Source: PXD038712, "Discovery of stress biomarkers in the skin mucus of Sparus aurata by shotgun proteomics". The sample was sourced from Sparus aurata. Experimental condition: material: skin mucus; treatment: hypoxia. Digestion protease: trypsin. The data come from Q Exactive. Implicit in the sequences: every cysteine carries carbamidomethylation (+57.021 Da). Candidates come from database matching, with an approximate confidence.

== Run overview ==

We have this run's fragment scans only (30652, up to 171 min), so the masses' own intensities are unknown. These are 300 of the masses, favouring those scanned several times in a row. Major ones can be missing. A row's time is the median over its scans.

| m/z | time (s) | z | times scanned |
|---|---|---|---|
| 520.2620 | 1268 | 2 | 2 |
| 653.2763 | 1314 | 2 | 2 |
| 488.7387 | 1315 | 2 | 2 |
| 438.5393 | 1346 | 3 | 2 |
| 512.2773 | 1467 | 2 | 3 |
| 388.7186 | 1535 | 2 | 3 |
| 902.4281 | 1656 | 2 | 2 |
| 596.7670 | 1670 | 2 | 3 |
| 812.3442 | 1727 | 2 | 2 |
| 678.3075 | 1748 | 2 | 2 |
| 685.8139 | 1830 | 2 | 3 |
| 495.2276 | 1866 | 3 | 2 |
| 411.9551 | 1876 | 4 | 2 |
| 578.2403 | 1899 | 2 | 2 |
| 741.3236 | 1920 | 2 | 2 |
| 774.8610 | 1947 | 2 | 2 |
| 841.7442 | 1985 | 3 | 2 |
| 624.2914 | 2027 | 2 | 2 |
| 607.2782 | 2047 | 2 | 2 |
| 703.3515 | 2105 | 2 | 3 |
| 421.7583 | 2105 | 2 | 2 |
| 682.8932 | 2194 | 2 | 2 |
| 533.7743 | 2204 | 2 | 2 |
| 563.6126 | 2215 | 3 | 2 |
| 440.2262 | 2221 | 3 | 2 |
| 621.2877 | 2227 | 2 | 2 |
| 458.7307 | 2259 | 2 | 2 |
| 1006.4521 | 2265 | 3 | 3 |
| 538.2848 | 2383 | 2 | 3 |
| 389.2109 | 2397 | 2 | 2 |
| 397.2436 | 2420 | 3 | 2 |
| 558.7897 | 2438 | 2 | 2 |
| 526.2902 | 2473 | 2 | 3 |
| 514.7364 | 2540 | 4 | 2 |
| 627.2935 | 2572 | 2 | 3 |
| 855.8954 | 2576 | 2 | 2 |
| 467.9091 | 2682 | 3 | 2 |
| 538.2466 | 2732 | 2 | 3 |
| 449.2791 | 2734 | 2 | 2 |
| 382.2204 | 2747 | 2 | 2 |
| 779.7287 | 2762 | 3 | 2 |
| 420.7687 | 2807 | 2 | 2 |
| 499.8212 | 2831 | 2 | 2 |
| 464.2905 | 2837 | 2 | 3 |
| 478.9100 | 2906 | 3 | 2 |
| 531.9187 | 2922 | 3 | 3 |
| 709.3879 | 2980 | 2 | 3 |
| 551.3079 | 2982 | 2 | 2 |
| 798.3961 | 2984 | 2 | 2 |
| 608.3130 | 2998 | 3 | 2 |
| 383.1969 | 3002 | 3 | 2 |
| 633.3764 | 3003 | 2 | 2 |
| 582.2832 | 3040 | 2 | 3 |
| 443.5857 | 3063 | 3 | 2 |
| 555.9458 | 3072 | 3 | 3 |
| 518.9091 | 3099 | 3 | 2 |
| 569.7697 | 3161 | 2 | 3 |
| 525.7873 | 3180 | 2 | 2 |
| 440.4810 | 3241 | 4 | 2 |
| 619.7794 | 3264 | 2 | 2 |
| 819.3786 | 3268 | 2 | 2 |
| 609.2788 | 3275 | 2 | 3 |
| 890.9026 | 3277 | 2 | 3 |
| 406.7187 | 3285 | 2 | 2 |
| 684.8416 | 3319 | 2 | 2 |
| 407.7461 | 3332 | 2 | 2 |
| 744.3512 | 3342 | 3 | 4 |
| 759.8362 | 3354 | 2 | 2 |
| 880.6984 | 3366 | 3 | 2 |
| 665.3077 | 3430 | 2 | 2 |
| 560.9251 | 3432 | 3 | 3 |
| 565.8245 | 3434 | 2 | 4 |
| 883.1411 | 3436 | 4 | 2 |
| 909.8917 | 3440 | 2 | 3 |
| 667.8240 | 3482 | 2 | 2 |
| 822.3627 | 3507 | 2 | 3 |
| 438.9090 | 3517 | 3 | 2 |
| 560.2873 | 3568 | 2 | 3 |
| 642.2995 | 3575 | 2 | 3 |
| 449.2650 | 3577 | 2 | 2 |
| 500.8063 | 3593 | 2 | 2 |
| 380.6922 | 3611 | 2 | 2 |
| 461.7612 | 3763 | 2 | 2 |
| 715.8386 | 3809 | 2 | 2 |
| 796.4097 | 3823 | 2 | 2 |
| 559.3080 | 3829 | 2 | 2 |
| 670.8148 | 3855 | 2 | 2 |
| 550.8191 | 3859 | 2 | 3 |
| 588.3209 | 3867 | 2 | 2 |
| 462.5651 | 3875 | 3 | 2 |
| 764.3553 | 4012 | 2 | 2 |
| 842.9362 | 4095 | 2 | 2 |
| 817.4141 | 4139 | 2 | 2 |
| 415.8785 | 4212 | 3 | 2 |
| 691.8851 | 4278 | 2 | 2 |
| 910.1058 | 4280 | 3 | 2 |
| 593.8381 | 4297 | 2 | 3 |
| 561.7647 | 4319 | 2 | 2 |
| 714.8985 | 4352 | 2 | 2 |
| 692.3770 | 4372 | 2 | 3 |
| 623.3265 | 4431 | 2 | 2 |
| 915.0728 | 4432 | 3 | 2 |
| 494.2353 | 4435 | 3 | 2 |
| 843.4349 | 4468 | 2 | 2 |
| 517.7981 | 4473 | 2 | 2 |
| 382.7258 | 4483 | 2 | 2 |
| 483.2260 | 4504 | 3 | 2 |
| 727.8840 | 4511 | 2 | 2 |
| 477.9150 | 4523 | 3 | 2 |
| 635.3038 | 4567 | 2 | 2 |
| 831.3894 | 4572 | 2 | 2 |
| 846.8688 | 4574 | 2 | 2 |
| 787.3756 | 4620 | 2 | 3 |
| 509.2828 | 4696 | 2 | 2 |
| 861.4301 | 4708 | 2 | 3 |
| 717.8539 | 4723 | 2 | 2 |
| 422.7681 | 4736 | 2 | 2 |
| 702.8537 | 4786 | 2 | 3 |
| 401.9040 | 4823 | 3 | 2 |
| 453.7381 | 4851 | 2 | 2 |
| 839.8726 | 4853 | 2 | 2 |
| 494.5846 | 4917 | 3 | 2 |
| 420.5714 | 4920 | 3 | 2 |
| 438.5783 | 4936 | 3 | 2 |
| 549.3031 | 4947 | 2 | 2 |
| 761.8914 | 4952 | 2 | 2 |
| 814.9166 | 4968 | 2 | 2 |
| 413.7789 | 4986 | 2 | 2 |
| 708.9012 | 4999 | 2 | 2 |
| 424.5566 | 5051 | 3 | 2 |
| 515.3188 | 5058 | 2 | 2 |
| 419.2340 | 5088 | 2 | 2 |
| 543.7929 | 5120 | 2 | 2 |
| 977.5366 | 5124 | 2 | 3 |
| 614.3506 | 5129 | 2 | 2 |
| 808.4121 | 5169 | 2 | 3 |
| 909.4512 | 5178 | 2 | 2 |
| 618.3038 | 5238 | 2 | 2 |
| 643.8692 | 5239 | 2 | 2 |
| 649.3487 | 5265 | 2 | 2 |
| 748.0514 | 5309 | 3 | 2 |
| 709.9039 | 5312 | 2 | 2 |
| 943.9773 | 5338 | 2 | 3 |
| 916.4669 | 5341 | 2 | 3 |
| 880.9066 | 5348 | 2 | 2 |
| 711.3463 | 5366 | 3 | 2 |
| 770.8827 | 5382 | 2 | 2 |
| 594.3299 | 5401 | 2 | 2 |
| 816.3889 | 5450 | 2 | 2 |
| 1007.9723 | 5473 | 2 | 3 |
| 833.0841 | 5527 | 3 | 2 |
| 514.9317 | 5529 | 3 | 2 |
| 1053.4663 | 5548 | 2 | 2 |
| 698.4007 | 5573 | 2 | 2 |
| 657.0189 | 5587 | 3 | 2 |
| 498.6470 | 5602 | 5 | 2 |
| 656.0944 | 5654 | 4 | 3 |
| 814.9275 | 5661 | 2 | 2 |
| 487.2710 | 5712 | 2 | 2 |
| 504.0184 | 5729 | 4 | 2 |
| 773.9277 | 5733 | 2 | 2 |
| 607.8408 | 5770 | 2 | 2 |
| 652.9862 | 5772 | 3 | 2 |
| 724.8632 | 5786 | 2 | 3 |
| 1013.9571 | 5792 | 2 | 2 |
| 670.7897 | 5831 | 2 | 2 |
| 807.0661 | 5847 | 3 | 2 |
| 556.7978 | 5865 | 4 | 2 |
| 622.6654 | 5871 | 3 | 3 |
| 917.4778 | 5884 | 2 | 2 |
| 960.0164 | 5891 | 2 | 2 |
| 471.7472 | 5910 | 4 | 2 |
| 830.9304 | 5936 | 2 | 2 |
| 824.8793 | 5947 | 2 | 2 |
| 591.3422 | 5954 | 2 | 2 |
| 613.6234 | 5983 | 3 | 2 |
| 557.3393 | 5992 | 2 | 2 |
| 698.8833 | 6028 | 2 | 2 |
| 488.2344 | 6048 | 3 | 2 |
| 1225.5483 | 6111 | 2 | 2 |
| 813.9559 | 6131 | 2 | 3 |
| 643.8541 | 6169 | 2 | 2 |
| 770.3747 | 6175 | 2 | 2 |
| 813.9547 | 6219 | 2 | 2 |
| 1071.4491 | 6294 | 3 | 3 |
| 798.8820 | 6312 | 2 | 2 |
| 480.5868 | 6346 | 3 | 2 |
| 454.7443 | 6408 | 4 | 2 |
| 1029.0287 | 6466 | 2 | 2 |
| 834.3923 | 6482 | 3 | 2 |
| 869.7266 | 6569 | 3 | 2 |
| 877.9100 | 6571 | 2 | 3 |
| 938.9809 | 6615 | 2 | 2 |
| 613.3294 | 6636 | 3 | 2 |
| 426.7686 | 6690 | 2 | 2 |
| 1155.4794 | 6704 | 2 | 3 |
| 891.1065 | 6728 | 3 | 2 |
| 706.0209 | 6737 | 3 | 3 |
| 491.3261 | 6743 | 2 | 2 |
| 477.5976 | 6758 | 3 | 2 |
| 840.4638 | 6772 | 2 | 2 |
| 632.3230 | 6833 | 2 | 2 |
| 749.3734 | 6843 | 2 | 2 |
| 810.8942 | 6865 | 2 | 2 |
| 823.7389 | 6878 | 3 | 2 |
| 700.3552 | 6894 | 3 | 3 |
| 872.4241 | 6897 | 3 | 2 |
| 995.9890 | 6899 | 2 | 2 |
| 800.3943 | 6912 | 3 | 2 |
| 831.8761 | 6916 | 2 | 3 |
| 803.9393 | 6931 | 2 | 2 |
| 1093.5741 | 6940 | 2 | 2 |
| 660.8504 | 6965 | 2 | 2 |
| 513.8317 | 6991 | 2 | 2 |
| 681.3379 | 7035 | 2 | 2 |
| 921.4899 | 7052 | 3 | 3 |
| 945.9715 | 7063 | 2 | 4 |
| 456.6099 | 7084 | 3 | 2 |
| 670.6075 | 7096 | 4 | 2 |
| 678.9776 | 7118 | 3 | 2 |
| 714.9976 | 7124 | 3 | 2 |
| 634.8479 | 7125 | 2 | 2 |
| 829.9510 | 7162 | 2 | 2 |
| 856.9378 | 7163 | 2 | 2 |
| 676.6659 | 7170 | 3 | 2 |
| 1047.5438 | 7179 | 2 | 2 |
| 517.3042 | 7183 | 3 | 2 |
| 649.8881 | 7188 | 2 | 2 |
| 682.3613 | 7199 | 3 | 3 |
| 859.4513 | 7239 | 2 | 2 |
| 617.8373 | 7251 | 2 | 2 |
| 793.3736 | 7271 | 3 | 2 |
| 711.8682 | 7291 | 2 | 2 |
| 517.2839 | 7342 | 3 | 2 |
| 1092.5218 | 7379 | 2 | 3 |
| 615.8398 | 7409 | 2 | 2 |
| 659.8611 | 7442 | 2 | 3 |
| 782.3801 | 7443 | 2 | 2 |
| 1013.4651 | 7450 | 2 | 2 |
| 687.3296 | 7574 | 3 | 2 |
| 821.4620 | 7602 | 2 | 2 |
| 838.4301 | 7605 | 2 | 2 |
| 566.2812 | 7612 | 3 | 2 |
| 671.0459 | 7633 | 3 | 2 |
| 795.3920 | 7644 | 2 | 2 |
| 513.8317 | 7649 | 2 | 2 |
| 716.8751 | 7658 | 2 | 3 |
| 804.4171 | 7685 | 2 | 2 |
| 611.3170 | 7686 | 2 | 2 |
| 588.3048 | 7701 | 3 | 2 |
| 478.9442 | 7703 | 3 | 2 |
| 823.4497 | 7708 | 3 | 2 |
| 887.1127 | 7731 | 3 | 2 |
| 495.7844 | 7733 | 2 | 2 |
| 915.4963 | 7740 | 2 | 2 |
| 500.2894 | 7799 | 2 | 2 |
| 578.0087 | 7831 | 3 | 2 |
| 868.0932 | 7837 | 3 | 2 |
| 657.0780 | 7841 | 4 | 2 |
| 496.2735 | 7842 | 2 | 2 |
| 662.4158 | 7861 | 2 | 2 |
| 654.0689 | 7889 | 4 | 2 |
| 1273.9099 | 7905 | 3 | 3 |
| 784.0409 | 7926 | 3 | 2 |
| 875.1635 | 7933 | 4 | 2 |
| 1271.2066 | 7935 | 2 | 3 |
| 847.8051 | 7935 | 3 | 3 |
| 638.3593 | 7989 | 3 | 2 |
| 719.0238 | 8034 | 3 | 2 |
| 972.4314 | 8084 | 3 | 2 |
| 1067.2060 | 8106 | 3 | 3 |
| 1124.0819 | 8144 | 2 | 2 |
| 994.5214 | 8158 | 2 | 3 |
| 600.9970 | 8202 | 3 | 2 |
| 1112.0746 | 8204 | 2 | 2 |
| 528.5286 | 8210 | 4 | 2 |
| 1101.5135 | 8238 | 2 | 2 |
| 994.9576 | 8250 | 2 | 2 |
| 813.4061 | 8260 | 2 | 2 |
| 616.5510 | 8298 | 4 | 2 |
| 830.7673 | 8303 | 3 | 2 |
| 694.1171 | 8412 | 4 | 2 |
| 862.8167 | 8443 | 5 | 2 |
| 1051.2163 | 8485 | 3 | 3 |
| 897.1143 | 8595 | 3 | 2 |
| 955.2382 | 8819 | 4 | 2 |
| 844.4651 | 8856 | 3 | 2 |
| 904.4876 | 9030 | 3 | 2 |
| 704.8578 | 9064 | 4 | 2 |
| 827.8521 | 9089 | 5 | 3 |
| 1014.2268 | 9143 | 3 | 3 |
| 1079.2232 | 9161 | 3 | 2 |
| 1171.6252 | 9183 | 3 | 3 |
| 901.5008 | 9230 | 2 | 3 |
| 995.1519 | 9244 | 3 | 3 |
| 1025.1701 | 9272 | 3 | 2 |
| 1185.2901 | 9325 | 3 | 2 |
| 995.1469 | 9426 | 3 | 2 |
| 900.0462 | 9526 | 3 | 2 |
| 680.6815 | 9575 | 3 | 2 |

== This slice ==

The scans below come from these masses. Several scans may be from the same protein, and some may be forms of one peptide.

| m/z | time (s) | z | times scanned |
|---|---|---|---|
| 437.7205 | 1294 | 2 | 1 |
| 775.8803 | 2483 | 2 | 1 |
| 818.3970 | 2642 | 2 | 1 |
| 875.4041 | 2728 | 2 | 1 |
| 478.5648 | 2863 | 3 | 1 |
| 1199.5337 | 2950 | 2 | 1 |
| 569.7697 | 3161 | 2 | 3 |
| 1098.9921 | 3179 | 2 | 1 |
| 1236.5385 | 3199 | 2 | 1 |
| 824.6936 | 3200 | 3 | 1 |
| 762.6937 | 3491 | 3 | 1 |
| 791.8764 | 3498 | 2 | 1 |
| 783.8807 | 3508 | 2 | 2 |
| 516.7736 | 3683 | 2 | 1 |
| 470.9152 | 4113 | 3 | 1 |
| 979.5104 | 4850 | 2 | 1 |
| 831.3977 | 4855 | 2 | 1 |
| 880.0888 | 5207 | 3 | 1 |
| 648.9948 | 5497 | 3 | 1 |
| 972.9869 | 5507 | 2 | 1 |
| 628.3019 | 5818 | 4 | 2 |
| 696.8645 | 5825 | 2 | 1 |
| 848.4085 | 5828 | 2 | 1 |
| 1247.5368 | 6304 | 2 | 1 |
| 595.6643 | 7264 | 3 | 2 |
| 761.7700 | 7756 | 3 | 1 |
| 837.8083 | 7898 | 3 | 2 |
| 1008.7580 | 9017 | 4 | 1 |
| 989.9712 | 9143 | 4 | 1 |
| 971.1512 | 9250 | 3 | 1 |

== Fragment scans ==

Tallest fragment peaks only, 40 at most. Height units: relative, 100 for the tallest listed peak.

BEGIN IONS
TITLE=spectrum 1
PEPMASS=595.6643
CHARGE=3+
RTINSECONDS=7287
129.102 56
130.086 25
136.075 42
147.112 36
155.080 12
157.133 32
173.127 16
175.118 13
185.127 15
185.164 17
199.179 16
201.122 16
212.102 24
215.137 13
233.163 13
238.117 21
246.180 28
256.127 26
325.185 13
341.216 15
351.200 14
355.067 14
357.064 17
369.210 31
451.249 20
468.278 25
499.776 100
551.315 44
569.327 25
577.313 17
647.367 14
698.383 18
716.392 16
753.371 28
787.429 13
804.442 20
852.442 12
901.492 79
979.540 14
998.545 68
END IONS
Sequences that fit:
  PGTLVTFAPPNLTTEVK - 0.99
Labelled peaks: y1-H2O+ (129.10) | y1-NH3+ (130.09) | y1+ (147.11) | b2+ (155.08) | VT-CO internal (173.13) | VT internal (201.12) | PN internal (212.10) | TL internal (215.14) | b3-H2O+ (238.12) | y2+ (246.18) | b3+ (256.13) | PNL internal (325.19) | a4+ (341.22) | b4-H2O+ (351.20) | b4+ (369.21) | y8++ (451.25) | b5+ (468.28) | y9++ (499.78) | b6-H2O+ (551.32) | b6+ (569.33) | y5+ (577.31) | b7-H2O+ (698.38) | b7+ (716.39) | b8+ (787.43) | y7+ (804.44) | y8+ (901.49) | y9+ (998.55)

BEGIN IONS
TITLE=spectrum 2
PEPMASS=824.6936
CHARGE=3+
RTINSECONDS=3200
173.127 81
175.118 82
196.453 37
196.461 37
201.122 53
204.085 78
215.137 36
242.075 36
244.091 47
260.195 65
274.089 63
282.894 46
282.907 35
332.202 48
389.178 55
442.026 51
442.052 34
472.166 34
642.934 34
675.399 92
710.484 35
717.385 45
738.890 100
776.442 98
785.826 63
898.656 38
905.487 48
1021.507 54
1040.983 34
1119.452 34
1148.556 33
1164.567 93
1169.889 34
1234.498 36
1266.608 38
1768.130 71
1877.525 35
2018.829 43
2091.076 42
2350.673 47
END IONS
Sequences that fit:
  VTEGSDETGSDETGSDETGSGTLLK - 0.90
Labelled peaks: a2+ (173.13) | b2+ (201.12) | y2+ (260.20) | y7+ (675.40) | y8+ (776.44) | y9+ (905.49) | y12+ (1164.57)

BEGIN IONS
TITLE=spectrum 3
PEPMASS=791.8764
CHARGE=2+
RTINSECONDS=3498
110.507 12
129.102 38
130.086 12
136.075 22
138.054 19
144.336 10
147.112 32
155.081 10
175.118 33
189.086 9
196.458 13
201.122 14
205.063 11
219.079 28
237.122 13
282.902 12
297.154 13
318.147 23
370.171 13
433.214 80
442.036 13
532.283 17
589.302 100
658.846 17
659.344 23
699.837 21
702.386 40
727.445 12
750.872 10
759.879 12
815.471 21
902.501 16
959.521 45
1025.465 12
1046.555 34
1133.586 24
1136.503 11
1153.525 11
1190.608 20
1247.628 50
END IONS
Sequences that fit:
  TSM[Oxidation]GGSSGSLIGVGGGSR - 0.99
Labelled peaks: y1+ (175.12) | b2+ (189.09) | SL internal (201.12) | M[Oxidation]G internal (205.06) | y5+ (433.21) | y6+ (532.28) | y7+ (589.30) | y8+ (702.39) | precursor-CH4SO++ (759.88) | y9+ (815.47) | y10+ (902.50) | y11+ (959.52) | y12+ (1046.56) | y13+ (1133.59) | y14+ (1190.61) | y15+ (1247.63)

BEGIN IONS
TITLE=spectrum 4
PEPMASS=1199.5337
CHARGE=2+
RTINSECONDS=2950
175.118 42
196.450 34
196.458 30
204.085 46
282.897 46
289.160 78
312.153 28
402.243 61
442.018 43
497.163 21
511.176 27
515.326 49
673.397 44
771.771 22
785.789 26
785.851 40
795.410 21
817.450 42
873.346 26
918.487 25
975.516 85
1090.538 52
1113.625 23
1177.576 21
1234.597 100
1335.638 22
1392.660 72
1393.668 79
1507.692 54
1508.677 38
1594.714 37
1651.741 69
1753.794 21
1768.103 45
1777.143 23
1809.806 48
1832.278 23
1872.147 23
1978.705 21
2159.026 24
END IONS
Sequences that fit:
  VTEGSDGTGSDGTGSDGTGSGTLLNR - 0.99
Labelled peaks: y1+ (175.12) | y2+ (289.16) | b3-H2O+ (312.15) | y3+ (402.24) | y4+ (515.33) | y6+ (673.40) | y8+ (817.45) | b10-H2O+ (873.35) | y9+ (918.49) | y10+ (975.52) | y11+ (1090.54) | y12+ (1177.58) | y13+ (1234.60) | y14+ (1335.64) | y15+ (1392.66) | y15+ isotope (1393.67) | y16+ (1507.69) | y17+ (1594.71) | y18+ (1651.74) | y20+ (1809.81)

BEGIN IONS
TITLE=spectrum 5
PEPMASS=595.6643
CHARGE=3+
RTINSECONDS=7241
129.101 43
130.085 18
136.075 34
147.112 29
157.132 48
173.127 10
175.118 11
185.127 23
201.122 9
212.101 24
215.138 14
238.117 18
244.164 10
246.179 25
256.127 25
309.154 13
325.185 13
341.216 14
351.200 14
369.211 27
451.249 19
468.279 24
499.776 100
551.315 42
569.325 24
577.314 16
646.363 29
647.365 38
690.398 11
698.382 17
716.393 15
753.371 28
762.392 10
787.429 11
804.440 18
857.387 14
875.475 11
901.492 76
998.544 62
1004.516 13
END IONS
Same precursor as scan 1. Shared peaks include that scan's y1+, y2+, y5+, y7+, y8+, y8++, y9+ and y9++.
Sequences that fit:
  PGTLVTFAPPNLTTEVK - 0.99
Labelled peaks: y1-H2O+ (129.10) | y1-NH3+ (130.09) | y1+ (147.11) | VT-CO internal (173.13) | VT internal (201.12) | PN internal (212.10) | TL internal (215.14) | b3-H2O+ (238.12) | y2+ (246.18) | b3+ (256.13) | PPN internal (309.15) | PNL internal (325.19) | a4+ (341.22) | b4-H2O+ (351.20) | b4+ (369.21) | y8++ (451.25) | b5+ (468.28) | y9++ (499.78) | b6-H2O+ (551.32) | b6+ (569.33) | y5+ (577.31) | y6+ (690.40) | b7-H2O+ (698.38) | b7+ (716.39) | b8+ (787.43) | y7+ (804.44) | y8+ (901.49) | y9+ (998.54)

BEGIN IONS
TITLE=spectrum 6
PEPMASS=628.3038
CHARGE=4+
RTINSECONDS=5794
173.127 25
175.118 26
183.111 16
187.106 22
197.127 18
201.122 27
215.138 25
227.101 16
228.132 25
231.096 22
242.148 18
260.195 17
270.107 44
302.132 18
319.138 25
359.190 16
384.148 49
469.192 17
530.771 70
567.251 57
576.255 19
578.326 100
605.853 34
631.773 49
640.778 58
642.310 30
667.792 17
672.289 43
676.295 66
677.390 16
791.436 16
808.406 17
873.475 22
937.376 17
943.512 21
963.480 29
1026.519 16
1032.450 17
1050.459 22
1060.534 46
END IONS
Sequences that fit:
  SVEMHHESLTEAVPGDNVGFNIK - 0.99
Labelled peaks: SL-CO internal (173.13) | SL-H2O internal (183.11) | b2+ (187.11) | VP internal (197.13) | SL internal (201.12) | LT internal (215.14) | NI internal (228.13) | TE internal (231.10) | y2+ (260.20) | PGD internal (270.11) | TEA internal (302.13) | GFN internal (319.14) | PGDN internal (384.15) | b8++ (469.19) | y10++ (530.77) | b10-H2O++ (567.25) | b10++ (576.26) | y5+ (578.33) | b11-H2O++ (631.77) | b11++ (640.78) | b12++ (676.30) | y6+ (677.39) | y7+ (791.44) | b8+ (937.38) | y9+ (963.48) | b9-H2O+ (1032.45) | b9+ (1050.46) | y10+ (1060.53)

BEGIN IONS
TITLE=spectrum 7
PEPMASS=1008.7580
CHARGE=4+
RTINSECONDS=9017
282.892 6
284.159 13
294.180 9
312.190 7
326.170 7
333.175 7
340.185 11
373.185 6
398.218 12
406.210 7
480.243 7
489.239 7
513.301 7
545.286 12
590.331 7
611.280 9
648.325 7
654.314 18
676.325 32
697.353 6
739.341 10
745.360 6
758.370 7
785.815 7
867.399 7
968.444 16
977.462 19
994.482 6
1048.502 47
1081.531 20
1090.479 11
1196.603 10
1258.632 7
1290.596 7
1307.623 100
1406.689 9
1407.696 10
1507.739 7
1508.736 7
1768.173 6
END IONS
Sequences that fit:
  LHFFMPGFAPLTSRGSQQYRSLTVPELTQQMFDAK selected as M+3 - 0.50
  LHFFMPGFAPLTSRGSQQ[Deamidated]YRSLTVPELTQQMFDAK selected as M+2 - 0.20
  LHFFMPGFAPLTSRGSQ[Deamidated]QYRSLTVPELTQQMFDAK selected as M+2 - 0.20
The 1 Da shift has two readings: isotope or deamidation.
Labelled peaks, taking the likeliest candidate: PLT-H2O internal (294.18) | PLT internal (312.19) | VPE internal (326.17) | y3+ (333.18) | PEL internal (340.19) | PGFA internal (373.19) | b3+ (398.22) | y4+ (480.24) | b8++ (489.24) | b4+ (545.29) | y5+ (611.28) | a5+ (648.33) | y11++ (654.31) | b5+ (676.33) | PELTQQ internal (697.35) | y6+ (739.34) | y13-H2O++ (745.36) | y7+ (867.40) | y8+ (968.44) | b8+ (977.46) | b9+ (1048.50) | y9+ (1081.53) | b11+ (1258.63) | y11-NH3+ (1290.60) | y11+ (1307.62) | y12+ (1406.69) | y12+ isotope (1407.70) | y13+ (1507.74) | y13+ isotope (1508.74)

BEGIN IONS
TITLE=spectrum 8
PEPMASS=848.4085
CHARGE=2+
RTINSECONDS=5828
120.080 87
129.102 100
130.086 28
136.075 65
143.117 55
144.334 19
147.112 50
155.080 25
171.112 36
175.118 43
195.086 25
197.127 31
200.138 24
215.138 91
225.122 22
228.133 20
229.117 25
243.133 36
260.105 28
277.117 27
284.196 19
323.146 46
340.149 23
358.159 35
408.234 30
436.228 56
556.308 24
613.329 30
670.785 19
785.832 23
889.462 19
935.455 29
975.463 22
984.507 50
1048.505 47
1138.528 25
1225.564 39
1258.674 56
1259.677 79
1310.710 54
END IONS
Sequences that fit:
  ELDLSYNDLQDSGVK - 0.85
Labelled peaks: y1-H2O+ (129.10) | y1-NH3+ (130.09) | imm(Y) (136.08) | y1+ (147.11) | a2+ (215.14) | b2-H2O+ (225.12) | b2+ (243.13) | b3-H2O+ (340.15) | b3+ (358.16) | y9+ (975.46) | y10+ (1138.53) | y11+ (1225.56)

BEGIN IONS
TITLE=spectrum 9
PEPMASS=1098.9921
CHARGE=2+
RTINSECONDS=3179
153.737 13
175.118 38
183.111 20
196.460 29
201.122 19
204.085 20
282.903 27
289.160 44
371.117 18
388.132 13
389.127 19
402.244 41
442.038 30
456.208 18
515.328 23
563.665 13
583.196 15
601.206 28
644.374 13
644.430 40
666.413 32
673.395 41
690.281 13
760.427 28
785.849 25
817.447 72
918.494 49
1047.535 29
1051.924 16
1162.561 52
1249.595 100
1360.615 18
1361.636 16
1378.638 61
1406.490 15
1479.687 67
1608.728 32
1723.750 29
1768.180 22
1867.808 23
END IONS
Sequences that fit:
  VTEGSDETESDETGSGTLLNR - 0.99
Labelled peaks: y1+ (175.12) | b2-H2O+ (183.11) | b2+ (201.12) | y2+ (289.16) | EGSD internal (389.13) | y3+ (402.24) | b5-H2O+ (456.21) | y4+ (515.33) | y6+ (673.40) | y7+ (760.43) | y8+ (817.45) | y9+ (918.49) | y10+ (1047.54) | y11+ (1162.56) | y12+ (1249.60) | y13-H2O+ (1360.62) | y13+ (1378.64) | y14+ (1479.69) | y15+ (1608.73) | y16+ (1723.75) | y18+ (1867.81)

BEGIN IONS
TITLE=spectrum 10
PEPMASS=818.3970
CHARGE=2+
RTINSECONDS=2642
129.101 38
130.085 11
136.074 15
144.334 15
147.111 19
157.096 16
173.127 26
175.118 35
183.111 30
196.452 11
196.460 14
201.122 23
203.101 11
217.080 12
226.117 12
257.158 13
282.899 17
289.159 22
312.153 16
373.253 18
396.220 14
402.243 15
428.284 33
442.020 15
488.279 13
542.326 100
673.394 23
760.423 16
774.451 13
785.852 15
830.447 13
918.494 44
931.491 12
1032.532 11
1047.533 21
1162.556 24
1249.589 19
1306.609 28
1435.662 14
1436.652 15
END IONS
Sequences that fit:
  VTEGSDETGSGTLLNR - 0.99
Labelled peaks: a2+ (173.13) | y1+ (175.12) | b2-H2O+ (183.11) | b2+ (201.12) | y2+ (289.16) | b3-H2O+ (312.15) | y3+ (402.24) | y6+ (673.39) | y7+ (760.42) | y9+ (918.49) | y10+ (1047.53) | y11+ (1162.56) | y12+ (1249.59) | y13+ (1306.61) | y14+ (1435.66)

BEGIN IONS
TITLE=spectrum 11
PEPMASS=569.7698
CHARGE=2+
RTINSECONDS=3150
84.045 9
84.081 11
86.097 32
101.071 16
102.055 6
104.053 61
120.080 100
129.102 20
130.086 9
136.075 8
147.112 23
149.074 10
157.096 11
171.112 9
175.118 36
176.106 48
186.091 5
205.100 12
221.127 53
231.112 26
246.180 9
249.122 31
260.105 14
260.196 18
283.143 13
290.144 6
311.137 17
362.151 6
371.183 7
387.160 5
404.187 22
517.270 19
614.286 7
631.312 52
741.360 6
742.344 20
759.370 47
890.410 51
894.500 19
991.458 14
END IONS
Sequences that fit:
  FTMQNLNDR - 0.99
Labelled peaks: imm(Q-NH3) (84.05) | imm(L/I) (86.10) | imm(Q) (101.07) | imm(M) (104.05) | imm(F) (120.08) | y1+ (175.12) | a2+ (221.13) | b2-H2O+ (231.11) | b2+ (249.12) | MQ internal (260.11) | y2+ (290.14) | b3-H2O+ (362.15) | y6-H2O++ (371.18) | y3-NH3+ (387.16) | y3+ (404.19) | y4+ (517.27) | y5-NH3+ (614.29) | y5+ (631.31) | y6-H2O+ (741.36) | y6-NH3+ (742.34) | y6+ (759.37) | y7+ (890.41) | y8+ (991.46)

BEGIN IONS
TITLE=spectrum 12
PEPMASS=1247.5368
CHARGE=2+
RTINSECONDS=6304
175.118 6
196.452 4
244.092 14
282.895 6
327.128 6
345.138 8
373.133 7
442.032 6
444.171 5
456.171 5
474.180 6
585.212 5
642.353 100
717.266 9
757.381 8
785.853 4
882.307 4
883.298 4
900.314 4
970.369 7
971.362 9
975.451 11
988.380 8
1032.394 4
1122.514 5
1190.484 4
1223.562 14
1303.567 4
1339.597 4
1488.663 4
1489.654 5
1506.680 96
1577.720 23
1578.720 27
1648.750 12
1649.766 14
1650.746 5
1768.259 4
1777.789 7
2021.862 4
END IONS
Sequences that fit:
  DQTENEEAAPADTFSMDPQLER - 0.99
Labelled peaks: y1+ (175.12) | b2+ (244.09) | b3-H2O+ (327.13) | b3+ (345.14) | ENE internal (373.13) | NEEA internal (444.17) | b4-H2O+ (456.17) | b4+ (474.18) | y5+ (642.35) | b6+ (717.27) | y6+ (757.38) | b8-NH3+ (900.31) | b9-H2O+ (970.37) | y8+ (975.45) | b9+ (988.38) | y9+ (1122.51) | y10+ (1223.56) | y13-H2O+ (1488.66) | y13-NH3+ (1489.65) | y13+ (1506.68) | y14+ (1577.72) | y14+ isotope (1578.72) | y15+ (1648.75) | y15+ isotope (1649.77) | y16+ (1777.79)

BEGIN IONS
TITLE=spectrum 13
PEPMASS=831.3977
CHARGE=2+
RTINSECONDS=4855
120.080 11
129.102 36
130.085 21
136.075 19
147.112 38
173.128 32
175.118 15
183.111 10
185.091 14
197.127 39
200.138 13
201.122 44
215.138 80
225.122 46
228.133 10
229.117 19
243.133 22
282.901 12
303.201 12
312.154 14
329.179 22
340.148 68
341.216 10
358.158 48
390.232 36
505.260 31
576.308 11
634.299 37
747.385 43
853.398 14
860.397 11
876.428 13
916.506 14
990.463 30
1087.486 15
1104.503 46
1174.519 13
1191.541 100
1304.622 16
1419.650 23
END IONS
Sequences that fit:
  ELDLSDNELQDSGVK - 0.95
Labelled peaks: y1-H2O+ (129.10) | y1-NH3+ (130.09) | y1+ (147.11) | LS-CO internal (173.13) | LS-H2O internal (183.11) | LS internal (201.12) | a2+ (215.14) | b2-H2O+ (225.12) | LD internal (229.12) | b2+ (243.13) | y3+ (303.20) | b3-H2O+ (340.15) | b3+ (358.16) | y4+ (390.23) | y5+ (505.26) | y10-NH3+ (1087.49) | y10+ (1104.50) | y11-NH3+ (1174.52) | y11+ (1191.54) | y12+ (1304.62) | y13+ (1419.65)

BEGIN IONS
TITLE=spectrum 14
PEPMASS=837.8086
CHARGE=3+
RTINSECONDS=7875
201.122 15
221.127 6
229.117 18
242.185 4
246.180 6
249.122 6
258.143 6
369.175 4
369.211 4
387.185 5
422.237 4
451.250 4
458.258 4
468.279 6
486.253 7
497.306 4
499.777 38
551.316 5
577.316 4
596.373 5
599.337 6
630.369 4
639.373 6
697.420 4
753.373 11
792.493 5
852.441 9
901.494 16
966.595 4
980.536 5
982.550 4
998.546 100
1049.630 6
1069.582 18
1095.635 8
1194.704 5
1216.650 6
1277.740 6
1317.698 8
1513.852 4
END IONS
Against scan 1, the neutral mass is about 726.43 Da heavier. The peaks in common include that scan's y2+, y5+, y8+, y8++, y9+ and y9++. Shifted by that mass: scan 1's b3+ to 982.55 (b10+ here), b4+ to 1095.64 (b11+ here), b5+ to 1194.70 (b12+ here), b8+ to 1513.85 (b15+ here).
Sequences that fit:
  VETGVLKPGTLVTFAPPNLTTEVK - 0.99
Labelled peaks: a2+ (201.12) | TF-CO internal (221.13) | b2+ (229.12) | LK internal (242.19) | y2+ (246.18) | TF internal (249.12) | TGV internal (258.14) | b4-H2O+ (369.18) | PGTL internal (369.21) | b4+ (387.19) | PPNL internal (422.24) | y8++ (451.25) | y4-H2O+ (458.26) | PGTLV internal (468.28) | b5+ (486.25) | y9++ (499.78) | y5+ (577.32) | b6+ (599.34) | b13-H2O++ (639.37) | y8+ (901.49) | y9-H2O+ (980.54) | b10+ (982.55) | y9+ (998.55) | y10+ (1069.58) | b11+ (1095.64) | b12+ (1194.70) | y11+ (1216.65) | b13-H2O+ (1277.74) | y12+ (1317.70) | b15+ (1513.85)

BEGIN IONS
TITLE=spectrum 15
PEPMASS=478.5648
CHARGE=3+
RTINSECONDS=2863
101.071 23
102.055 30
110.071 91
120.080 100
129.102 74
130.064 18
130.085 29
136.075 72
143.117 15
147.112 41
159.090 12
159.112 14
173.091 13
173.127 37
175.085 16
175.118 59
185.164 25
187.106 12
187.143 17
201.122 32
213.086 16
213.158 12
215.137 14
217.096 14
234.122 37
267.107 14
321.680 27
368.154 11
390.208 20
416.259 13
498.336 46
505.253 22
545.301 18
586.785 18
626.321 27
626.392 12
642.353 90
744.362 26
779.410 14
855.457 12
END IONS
Sequences that fit:
  NFYTEHPEIQR - 0.99
Labelled peaks: imm(Q) (101.07) | imm(E) (102.06) | imm(H) (110.07) | imm(F) (120.08) | imm(Y) (136.08) | y1+ (175.12) | a2+ (234.12) | EH internal (267.11) | y5++ (321.68) | TEH internal (368.15) | y6++ (390.21) | y3+ (416.26) | y8++ (505.25) | y4+ (545.30) | y9++ (586.79) | y5+ (642.35) | y6+ (779.41)

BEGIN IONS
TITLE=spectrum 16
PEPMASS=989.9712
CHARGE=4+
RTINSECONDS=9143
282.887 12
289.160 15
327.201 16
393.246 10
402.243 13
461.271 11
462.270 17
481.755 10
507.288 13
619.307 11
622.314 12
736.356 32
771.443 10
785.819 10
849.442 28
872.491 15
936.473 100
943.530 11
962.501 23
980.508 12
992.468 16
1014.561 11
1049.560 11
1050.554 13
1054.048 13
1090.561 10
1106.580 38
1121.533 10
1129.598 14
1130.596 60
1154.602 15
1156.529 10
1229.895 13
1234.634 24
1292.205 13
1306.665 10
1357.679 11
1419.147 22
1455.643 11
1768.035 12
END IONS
Sequences that fit: no confident match

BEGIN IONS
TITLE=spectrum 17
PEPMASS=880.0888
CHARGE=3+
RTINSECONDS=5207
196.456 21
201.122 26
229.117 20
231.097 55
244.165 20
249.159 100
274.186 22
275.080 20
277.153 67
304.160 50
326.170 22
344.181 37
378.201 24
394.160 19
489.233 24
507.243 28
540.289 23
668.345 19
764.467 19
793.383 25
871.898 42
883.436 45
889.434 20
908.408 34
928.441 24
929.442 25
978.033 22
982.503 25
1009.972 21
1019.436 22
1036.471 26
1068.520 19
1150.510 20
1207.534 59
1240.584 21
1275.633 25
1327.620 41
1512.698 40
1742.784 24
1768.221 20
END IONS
Sequences that fit:
  IYTELYITEGQSEEVNTQHEVR - 0.99
Labelled peaks: EV-CO internal (201.12) | EV internal (229.12) | TE internal (231.10) | a2+ (249.16) | y2+ (274.19) | b2+ (277.15) | TEL-H2O internal (326.17) | TEL internal (344.18) | b3+ (378.20) | YTE internal (394.16) | b4-H2O+ (489.23) | b4+ (507.24) | y4+ (540.29) | y5+ (668.35) | y15++ (871.90) | y7+ (883.44) | y16++ (928.44) | y8+ (982.50) | y17++ (1009.97) | y10+ (1240.58) | y11+ (1327.62) | y13+ (1512.70) | y15+ (1742.78)

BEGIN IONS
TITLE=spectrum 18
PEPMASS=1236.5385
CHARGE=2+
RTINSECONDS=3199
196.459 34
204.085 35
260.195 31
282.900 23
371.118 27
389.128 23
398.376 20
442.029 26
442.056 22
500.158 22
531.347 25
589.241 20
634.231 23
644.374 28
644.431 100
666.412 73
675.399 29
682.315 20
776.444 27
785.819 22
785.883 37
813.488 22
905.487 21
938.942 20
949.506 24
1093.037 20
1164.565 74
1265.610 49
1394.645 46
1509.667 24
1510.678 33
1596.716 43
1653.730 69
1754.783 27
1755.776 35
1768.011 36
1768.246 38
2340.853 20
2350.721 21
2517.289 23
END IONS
The same neutral mass as scan 2, in a different charge state and at about the same time. Shared peaks include scan 2's y2+, y7+, y8+, y9+ and y12+.
Sequences that fit:
  VTEGSDETGSDETGSDETGSGTLLK - 0.99
Labelled peaks: y2+ (260.20) | EGSD internal (389.13) | y5+ (531.35) | b6+ (589.24) | y7+ (675.40) | y8+ (776.44) | y9+ (905.49) | y12+ (1164.57) | y13+ (1265.61) | y14+ (1394.65) | y15+ (1509.67) | y15+ isotope (1510.68) | y16+ (1596.72) | y17+ (1653.73) | y18+ (1754.78) | y18+ isotope (1755.78)

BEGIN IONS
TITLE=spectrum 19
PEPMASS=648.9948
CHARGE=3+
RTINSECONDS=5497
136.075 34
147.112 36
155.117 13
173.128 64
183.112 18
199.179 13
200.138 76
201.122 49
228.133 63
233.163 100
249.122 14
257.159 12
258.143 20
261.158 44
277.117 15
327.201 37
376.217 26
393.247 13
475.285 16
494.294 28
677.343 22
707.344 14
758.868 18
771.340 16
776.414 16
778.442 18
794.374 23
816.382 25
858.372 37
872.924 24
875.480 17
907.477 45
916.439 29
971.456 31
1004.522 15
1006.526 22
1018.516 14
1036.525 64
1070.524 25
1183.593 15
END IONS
Sequences that fit:
  LSLDFNNHEVVSDVTQK - 0.99
Labelled peaks: y1+ (147.11) | a2+ (173.13) | b2-H2O+ (183.11) | b2+ (201.12) | y2-H2O+ (257.16) | y2-NH3+ (258.14) | y3+ (376.22) | y4+ (475.29) | y6+ (677.34) | y13++ (758.87) | y7+ (776.41) | y14++ (816.38) | y15++ (872.92) | y8+ (875.48) | y16++ (916.44) | y9+ (1004.52)
Probable co-eluting peptide: LFEEQGVTFVK, charge 2, m/z 648.84; its peaks: b2+ (261.16) | y3+ (393.25) | y4+ (494.29) | y7+ (778.44) | y8+ (907.48) | y9+ (1036.53) | y10+ (1183.59)

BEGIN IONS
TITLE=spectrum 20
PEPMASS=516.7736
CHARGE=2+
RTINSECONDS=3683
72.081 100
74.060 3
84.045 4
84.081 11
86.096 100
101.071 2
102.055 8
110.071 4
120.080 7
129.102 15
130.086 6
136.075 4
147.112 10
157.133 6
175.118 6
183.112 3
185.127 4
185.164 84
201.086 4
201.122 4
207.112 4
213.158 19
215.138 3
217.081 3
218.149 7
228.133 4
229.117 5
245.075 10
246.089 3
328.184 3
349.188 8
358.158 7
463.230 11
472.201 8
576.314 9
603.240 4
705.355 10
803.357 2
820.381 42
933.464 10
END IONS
Sequences that fit:
  VLDELNMAK - 0.99
Labelled peaks: imm(V) (72.08) | imm(E-H2O) (84.05) | imm(K-NH3) (84.08) | imm(L/I) (86.10) | imm(E) (102.06) | y1-H2O+ (129.10) | y1-NH3+ (130.09) | y1+ (147.11) | a2+ (185.16) | y2-NH3+ (201.12) | b2+ (213.16) | DE-CO internal (217.08) | y2+ (218.15) | LN internal (228.13) | LD internal (229.12) | DE internal (245.08) | NM internal (246.09) | b3+ (328.18) | y3+ (349.19) | LDE internal (358.16) | y4+ (463.23) | DELN internal (472.20) | y5+ (576.31) | y6+ (705.36) | y7-NH3+ (803.36) | y7+ (820.38) | y8+ (933.46)

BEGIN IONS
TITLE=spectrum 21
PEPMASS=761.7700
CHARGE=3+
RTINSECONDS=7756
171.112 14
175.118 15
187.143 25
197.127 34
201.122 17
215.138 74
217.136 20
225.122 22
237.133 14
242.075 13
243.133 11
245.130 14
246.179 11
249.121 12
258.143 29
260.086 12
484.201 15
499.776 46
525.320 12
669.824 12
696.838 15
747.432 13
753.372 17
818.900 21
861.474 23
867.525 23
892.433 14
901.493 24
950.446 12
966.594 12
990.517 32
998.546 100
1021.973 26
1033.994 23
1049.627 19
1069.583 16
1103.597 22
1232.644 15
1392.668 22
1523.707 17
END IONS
Compared with scan 14, the neutral mass is about 228.12 Da lighter. The peaks in common include scan 14's y2+, y8+, y9+, y9++ and y10+. Shifted by that mass: that scan's b5+ to 258.14 (b3+ here), b11+ to 867.53 (b9+ here), b12+ to 966.59 (b10+ here).
Sequences that fit:
  TGVLKPGTLVTFAPPNLTTEVK - 0.90
Labelled peaks: y2+ (246.18) | b3+ (258.14) | y9++ (499.78) | b11-H2O++ (525.32) | b9+ (867.53) | y8+ (901.49) | b10+ (966.59) | y9+ (998.55) | b11-H2O+ (1049.63) | y10+ (1069.58)

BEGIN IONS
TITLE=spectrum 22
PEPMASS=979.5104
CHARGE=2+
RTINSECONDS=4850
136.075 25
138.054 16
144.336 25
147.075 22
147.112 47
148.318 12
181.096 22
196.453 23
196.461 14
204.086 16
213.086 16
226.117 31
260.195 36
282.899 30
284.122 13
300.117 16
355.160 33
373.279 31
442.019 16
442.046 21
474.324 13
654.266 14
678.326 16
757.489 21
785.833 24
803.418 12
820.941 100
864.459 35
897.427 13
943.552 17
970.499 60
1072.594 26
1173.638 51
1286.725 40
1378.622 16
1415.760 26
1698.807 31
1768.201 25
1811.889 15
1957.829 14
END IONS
Sequences that fit:
  ETSPQELTEADREVLLK - 0.99
Labelled peaks: y1+ (147.11) | b2-H2O+ (213.09) | PQ internal (226.12) | y2+ (260.20) | b3-H2O+ (300.12) | PQE internal (355.16) | y3+ (373.28) | b6-H2O+ (654.27) | y6+ (757.49) | y14++ (820.94) | y15++ (864.46) | y8+ (943.55) | precursor-H2O++ (970.50) | y9+ (1072.59) | y10+ (1173.64) | y11+ (1286.73) | y12+ (1415.76) | b15+ (1698.81) | b16+ (1811.89)

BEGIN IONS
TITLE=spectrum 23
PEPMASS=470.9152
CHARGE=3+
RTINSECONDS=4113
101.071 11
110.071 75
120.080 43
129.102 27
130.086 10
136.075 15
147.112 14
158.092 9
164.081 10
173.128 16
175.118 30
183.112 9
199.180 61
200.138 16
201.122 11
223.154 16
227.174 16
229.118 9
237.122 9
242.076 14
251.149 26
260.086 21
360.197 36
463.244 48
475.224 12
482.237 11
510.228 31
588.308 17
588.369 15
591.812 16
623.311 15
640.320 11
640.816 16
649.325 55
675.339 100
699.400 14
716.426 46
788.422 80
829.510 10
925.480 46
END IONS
Sequences that fit:
  LN[Deamidated]GSIHLSIDNAR - 0.99
Labelled peaks: imm(H) (110.07) | y1-NH3+ (158.09) | y1+ (175.12) | a2+ (201.12) | IH-CO internal (223.15) | b2+ (229.12) | N[Deamidated]GS-H2O internal (242.08) | IH internal (251.15) | N[Deamidated]GS internal (260.09) | y3+ (360.20) | y8++ (463.24) | y4+ (475.22) | y5+ (588.31) | y11++ (591.81) | b6+ (623.31) | y12-H2O++ (640.32) | y12-NH3++ (640.82) | y12++ (649.33) | y6+ (675.34) | y7+ (788.42) | y8+ (925.48)

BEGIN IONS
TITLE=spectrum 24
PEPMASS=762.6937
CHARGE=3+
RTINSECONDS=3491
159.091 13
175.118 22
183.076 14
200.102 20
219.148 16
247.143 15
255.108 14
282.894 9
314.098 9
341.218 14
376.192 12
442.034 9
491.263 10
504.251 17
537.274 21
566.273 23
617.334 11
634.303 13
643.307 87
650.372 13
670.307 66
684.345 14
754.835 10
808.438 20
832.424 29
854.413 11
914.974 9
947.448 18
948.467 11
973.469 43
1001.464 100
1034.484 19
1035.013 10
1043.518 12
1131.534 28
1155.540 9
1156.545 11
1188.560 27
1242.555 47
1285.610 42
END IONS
Sequences that fit:
  DRPPAFSTEPGPSDTNLQSNR - 0.99
Labelled peaks: y1+ (175.12) | b2-NH3+ (255.11) | y3+ (376.19) | y4+ (504.25) | b5+ (537.27) | y10++ (566.27) | y5+ (617.33) | y12-H2O++ (634.30) | y12++ (643.31) | b6+ (684.35) | y7+ (832.42) | b8-H2O+ (854.41) | y8+ (947.45) | a9+ (973.47) | b9+ (1001.46) | y9+ (1034.48) | y10+ (1131.53) | b11+ (1155.54) | b11+ isotope (1156.55) | y11+ (1188.56) | y12+ (1285.61)

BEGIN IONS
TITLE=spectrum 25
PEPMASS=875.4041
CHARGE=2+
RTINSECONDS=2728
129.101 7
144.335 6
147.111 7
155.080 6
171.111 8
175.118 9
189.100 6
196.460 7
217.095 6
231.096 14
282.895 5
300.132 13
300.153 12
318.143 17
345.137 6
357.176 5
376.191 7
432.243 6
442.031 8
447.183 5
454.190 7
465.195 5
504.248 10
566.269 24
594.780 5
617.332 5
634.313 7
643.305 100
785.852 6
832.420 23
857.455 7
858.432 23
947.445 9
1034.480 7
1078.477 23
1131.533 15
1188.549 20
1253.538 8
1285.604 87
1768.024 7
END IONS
Compared with scan 24, the neutral mass is about 536.27 Da lighter. Shared peaks include that scan's y7+, y8+, y9+, y10+, y10++, y11+, y12+ and y12++. Moved by the same mass: that scan's b9+ to 465.20 (b4+ here).
Sequences that fit:
  FSTEPGPSDTNLQSNR - 0.99
Labelled peaks: PG internal (155.08) | y1+ (175.12) | b2-H2O+ (217.10) | TE internal (231.10) | b3-H2O+ (318.14) | y3+ (376.19) | b4-H2O+ (447.18) | PGPSD internal (454.19) | b4+ (465.20) | y4+ (504.25) | y10++ (566.27) | y11++ (594.78) | y5+ (617.33) | y12++ (643.31) | y7+ (832.42) | y8+ (947.45) | y9+ (1034.48) | y10+ (1131.53) | y11+ (1188.55) | y12+ (1285.60)

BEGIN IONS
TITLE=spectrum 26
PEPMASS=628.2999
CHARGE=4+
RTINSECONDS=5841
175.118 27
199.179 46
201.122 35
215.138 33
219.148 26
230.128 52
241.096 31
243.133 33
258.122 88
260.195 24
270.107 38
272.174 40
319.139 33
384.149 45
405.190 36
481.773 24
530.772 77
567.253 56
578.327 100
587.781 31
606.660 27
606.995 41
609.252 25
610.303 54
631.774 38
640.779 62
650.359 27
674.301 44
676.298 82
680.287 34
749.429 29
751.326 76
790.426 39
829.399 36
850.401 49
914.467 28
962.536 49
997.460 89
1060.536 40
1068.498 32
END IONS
The same precursor as scan 6. The peaks in common include scan 6's b11++, b12++, y2+, y5+, y10+ and y10++.
Sequences that fit:
  SVEMHHESLTEAVPGDNVGFNIK - 0.60
Labelled peaks: y2+ (260.20) | PGD internal (270.11) | GFN internal (319.14) | PGDN internal (384.15) | y10++ (530.77) | b10-H2O++ (567.25) | y5+ (578.33) | b11-H2O++ (631.77) | b11++ (640.78) | b12++ (676.30) | y10+ (1060.54)

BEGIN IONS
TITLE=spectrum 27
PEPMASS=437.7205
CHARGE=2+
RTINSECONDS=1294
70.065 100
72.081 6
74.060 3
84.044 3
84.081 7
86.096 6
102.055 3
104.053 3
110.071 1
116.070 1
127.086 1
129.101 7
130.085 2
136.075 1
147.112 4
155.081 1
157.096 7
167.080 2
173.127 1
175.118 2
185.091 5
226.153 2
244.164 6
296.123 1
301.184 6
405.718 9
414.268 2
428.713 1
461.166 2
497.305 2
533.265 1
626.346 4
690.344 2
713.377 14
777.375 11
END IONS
Sequences that fit:
  PSEM[Oxidation]LGPK - 0.90
Labelled peaks: imm(P) (70.07) | imm(E-H2O) (84.04) | imm(K-NH3) (84.08) | imm(L/I) (86.10) | imm(E) (102.06) | imm(M) (104.05) | GP-CO internal (127.09) | y1-H2O+ (129.10) | y1-NH3+ (130.09) | y1+ (147.11) | GP internal (155.08) | a2+ (157.10) | b2-H2O+ (167.08) | b2+ (185.09) | y2-H2O+ (226.15) | y2+ (244.16) | b3-H2O+ (296.12) | y3+ (301.18) | precursor-CH4SO++ (405.72) | y4+ (414.27) | precursor-H2O++ (428.71) | b4+ (461.17) | y5-CH4SO+ (497.31) | y6-CH4SO+ (626.35) | y6+ (690.34) | y7-CH4SO+ (713.38) | y7+ (777.38)

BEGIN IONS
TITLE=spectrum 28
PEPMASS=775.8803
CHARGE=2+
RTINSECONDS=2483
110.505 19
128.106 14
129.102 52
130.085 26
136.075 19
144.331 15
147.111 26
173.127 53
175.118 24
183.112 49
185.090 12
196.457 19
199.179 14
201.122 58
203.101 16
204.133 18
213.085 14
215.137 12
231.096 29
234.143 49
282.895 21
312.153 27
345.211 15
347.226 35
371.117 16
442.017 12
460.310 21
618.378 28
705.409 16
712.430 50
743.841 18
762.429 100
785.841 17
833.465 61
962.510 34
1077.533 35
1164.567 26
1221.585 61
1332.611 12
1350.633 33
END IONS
Sequences that fit:
  VTEGSDEAGSGTLLSK - 0.99
Labelled peaks: y1-H2O+ (129.10) | y1-NH3+ (130.09) | y1+ (147.11) | a2+ (173.13) | b2-H2O+ (183.11) | b2+ (201.12) | TE-CO internal (203.10) | TE-H2O internal (213.09) | TL internal (215.14) | TE internal (231.10) | y2+ (234.14) | b3-H2O+ (312.15) | y3+ (347.23) | y4+ (460.31) | y6+ (618.38) | y7+ (705.41) | y8+ (762.43) | y9+ (833.47) | y10+ (962.51) | y11+ (1077.53) | y12+ (1164.57) | y13+ (1221.59) | y14-H2O+ (1332.61) | y14+ (1350.63)

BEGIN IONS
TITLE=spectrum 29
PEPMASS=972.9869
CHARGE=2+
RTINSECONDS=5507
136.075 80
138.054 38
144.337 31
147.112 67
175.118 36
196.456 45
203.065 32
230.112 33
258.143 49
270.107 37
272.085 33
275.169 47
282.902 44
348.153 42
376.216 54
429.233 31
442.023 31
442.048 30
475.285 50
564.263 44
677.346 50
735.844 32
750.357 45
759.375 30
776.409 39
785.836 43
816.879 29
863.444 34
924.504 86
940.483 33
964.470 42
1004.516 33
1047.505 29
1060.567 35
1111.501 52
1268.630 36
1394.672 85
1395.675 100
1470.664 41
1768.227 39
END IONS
Same neutral mass as scan 19, in a different charge state and at about the same time. Shared peaks include that scan's y1+, y3+, y4+, y6+, y7+ and y9+.
Sequences that fit:
  LSLDFNNHEVVSDVTQK - 0.99
Labelled peaks: y1+ (147.11) | y2-NH3+ (258.14) | y2+ (275.17) | y3+ (376.22) | b4+ (429.23) | y4+ (475.29) | y6+ (677.35) | b13++ (735.84) | y13-NH3++ (750.36) | y7-NH3+ (759.38) | y7+ (776.41) | precursor-NH3++ (964.47) | y9+ (1004.52) | b11+ (1268.63) | b13+ (1470.66)

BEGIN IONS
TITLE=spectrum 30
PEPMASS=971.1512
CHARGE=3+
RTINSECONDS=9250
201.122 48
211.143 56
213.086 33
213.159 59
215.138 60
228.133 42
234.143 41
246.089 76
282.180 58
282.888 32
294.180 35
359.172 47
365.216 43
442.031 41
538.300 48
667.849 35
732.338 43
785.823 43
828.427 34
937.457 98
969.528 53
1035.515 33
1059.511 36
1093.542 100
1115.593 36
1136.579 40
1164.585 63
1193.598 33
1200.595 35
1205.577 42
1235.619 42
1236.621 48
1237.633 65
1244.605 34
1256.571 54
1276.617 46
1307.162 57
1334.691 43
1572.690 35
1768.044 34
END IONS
Sequences that fit:
  NM[Oxidation]ITGTSQADCGVLIVAAGVGEFEAGISK - 0.60
Labelled peaks: AGV internal (228.13) | y2+ (234.14) | y14++ (667.85) | y9+ (937.46) | y11+ (1093.54) | y12+ (1164.59) | y13+ (1235.62) | y13+ isotope (1236.62) | y13+ 2nd isotope (1237.63) | y14+ (1334.69)

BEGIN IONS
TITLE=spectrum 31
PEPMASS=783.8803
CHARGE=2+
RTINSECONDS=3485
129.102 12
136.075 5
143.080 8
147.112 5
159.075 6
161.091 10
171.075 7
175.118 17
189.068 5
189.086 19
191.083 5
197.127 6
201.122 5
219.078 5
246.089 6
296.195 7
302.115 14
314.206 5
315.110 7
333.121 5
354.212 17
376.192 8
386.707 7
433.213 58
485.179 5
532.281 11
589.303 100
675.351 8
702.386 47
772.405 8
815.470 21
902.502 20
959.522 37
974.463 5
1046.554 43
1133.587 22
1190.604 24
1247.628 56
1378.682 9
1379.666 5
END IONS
Compared with scan 3, the neutral mass is about 15.99 Da lighter. The peaks in common include scan 3's y8+, y9+, y10+, y11+, y12+, y13+, y14+ and y15+.
Sequences that fit:
  TSMGGSSGSLIGVGGGSR - 0.99
Labelled peaks: a2+ (161.09) | b2-H2O+ (171.08) | y1+ (175.12) | MG internal (189.07) | b2+ (189.09) | SM-CO internal (191.08) | SL internal (201.12) | SM internal (219.08) | MGG internal (246.09) | SLI-H2O internal (296.20) | b3-H2O+ (302.12) | SLI internal (314.21) | SMGG internal (333.12) | y4+ (376.19) | y5+ (433.21) | y6+ (532.28) | y7+ (589.30) | y8+ (702.39) | y9+ (815.47) | y10+ (902.50) | y11+ (959.52) | y12+ (1046.55) | y13+ (1133.59) | y14+ (1190.60) | y15+ (1247.63)

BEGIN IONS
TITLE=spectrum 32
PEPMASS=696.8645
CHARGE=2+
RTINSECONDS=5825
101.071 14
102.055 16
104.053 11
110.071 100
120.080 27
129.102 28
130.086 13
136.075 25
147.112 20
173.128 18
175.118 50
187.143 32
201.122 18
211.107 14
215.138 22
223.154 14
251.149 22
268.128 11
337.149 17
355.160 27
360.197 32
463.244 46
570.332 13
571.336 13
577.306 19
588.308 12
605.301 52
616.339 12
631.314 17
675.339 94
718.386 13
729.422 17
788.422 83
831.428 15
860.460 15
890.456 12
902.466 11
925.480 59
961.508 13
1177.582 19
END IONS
Compared with scan 23, the neutral mass is about 18.01 Da lighter. Shared peaks include scan 23's y1+, y3+, y5+, y6+, y7+, y8+ and y8++. Shifted by that mass: scan 23's b2+ to 211.11, b6+ to 605.30.
Sequences that fit:
  LN[Ammonia-loss]GSIHLSIDNAR - 0.75
Labelled peaks: imm(H) (110.07) | SI-CO internal (173.13) | y1+ (175.12) | SI internal (201.12) | b2+ (211.11) | IH-CO internal (223.15) | IH internal (251.15) | b3+ (268.13) | b4-H2O+ (337.15) | b4+ (355.16) | y3+ (360.20) | y8++ (463.24) | a6+ (577.31) | y5+ (588.31) | b6+ (605.30) | y12-H2O++ (631.31) | y6+ (675.34) | b7+ (718.39) | y7+ (788.42) | y8+ (925.48)

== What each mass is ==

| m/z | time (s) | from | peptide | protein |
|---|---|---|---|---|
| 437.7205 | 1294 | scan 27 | PSEM[Oxidation]LGPK | - |
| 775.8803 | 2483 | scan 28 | VTEGSDEAGSGTLLSK | a variant or close relative of NACHT domain-containing protein (A0A671TXC3) |
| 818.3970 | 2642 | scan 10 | VTEGSDETGSGTLLNR | a variant or close relative of NACHT domain-containing protein (A0A671TXC3) |
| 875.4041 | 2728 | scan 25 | FSTEPGPSDTNLQSNR | a variant or close relative of NACHT domain-containing protein (A0A671TXC3) |
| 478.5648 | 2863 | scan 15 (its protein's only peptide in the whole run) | NFYTEHPEIQR | DDX17 (rests on one peptide) |
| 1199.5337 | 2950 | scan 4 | VTEGSDGTGSDGTGSDGTGSGTLLNR | a variant or close relative of NACHT domain-containing protein (A0A671TXC3) |
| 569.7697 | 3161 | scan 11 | FTMQNLNDR | Keratin, type I cytoskeletal 13-like (A0A671WD09) (or a close relative) |
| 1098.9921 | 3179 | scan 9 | VTEGSDETESDETGSGTLLNR | a variant or close relative of NACHT domain-containing protein (A0A671TXC3) |
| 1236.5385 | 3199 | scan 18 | VTEGSDETGSDETGSDETGSGTLLK | a variant or close relative of NACHT domain-containing protein (A0A671TXC3) |
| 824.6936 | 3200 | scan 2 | VTEGSDETGSDETGSDETGSGTLLK | a variant or close relative of NACHT domain-containing protein (A0A671TXC3) |
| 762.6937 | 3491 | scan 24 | DRPPAFSTEPGPSDTNLQSNR | a variant or close relative of NACHT domain-containing protein (A0A671TXC3) |
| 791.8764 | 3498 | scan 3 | TSM[Oxidation]GGSSGSLIGVGGGSR | Keratin, type I cytoskeletal 13-like (A0A671WD09) (or a close relative) |
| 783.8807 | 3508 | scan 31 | TSMGGSSGSLIGVGGGSR | Keratin, type I cytoskeletal 13-like (A0A671WD09) (or a close relative) |
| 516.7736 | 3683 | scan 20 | VLDELNMAK | Keratin, type I cytoskeletal 13-like (A0A671WD09) (or a close relative) |
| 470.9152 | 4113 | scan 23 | LN[Deamidated]GSIHLSIDNAR | Keratin, type I cytoskeletal 13-like (A0A671WD09) (or a close relative) |
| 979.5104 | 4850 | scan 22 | ETSPQELTEADREVLLK | NACHT domain-containing protein (A0A671TXC3) |
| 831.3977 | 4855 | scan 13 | ELDLSDNELQDSGVK | a variant or close relative of NACHT domain-containing protein (A0A671TXC3) |
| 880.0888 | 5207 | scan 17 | IYTELYITEGQSEEVNTQHEVR | NACHT domain-containing protein (A0A671TXC3) |
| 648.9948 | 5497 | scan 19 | LSLDFNNHEVVSDVTQK | NACHT domain-containing protein (A0A671TXC3) |
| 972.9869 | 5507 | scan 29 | LSLDFNNHEVVSDVTQK | NACHT domain-containing protein (A0A671TXC3) |
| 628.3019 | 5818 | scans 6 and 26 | SVEMHHESLTEAVPGDNVGFNIK | Elongation factor 1-alpha (A0A671YTW0) |
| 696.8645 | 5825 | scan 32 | LN[Ammonia-loss]GSIHLSIDNAR (uncertain) | Keratin, type I cytoskeletal 13-like (A0A671WD09) (or a close relative), if the peptide is right |
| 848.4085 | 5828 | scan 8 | ELDLSYNDLQDSGVK | a variant or close relative of NACHT domain-containing protein (A0A671TXC3) |
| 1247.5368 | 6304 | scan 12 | DQTENEEAAPADTFSMDPQLER | DNM2 |
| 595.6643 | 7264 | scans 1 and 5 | PGTLVTFAPPNLTTEVK | Elongation factor 1-alpha (A0A671YTW0) |
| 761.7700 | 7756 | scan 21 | TGVLKPGTLVTFAPPNLTTEVK | Elongation factor 1-alpha (A0A671YTW0) |
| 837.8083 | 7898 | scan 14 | VETGVLKPGTLVTFAPPNLTTEVK | Elongation factor 1-alpha (A0A671YTW0) |
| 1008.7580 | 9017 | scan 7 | LHFFMPGFAPLTSRGSQQYRSLTVPELTQQMFDAK selected as M+3 (uncertain) | Tubulin beta chain (A0A671YHJ9) |
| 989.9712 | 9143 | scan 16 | unknown | - |
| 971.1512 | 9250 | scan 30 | NM[Oxidation]ITGTSQADCGVLIVAAGVGEFEAGISK (uncertain) | Elongation factor 1-alpha (A0A671YTW0), if the peptide is right |

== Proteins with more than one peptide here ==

- Scans 1, 5, 6, 14 and 21: 4 peptides of Elongation factor 1-alpha (LOC115578801, A0A671YTW0). These scans cover residues 267-313 of its 462 residues. Scans 26 and 30 may belong here too.
- Scans 2, 4, 8, 9, 10, 13, 17, 18, 19, 22, 24, 25, 28 and 29: 12 peptides of NACHT domain-containing protein (A0A671TXC3) or of its close relatives.
- Scans 3, 11, 20, 23 and 31: 4 peptides of Keratin, type I cytoskeletal 13-like (LOC115575999, A0A671WD09). These scans cover residues 14-31, 88-96, 153-165 and 195-203 of its 444 residues. Scan 32 may belong here too.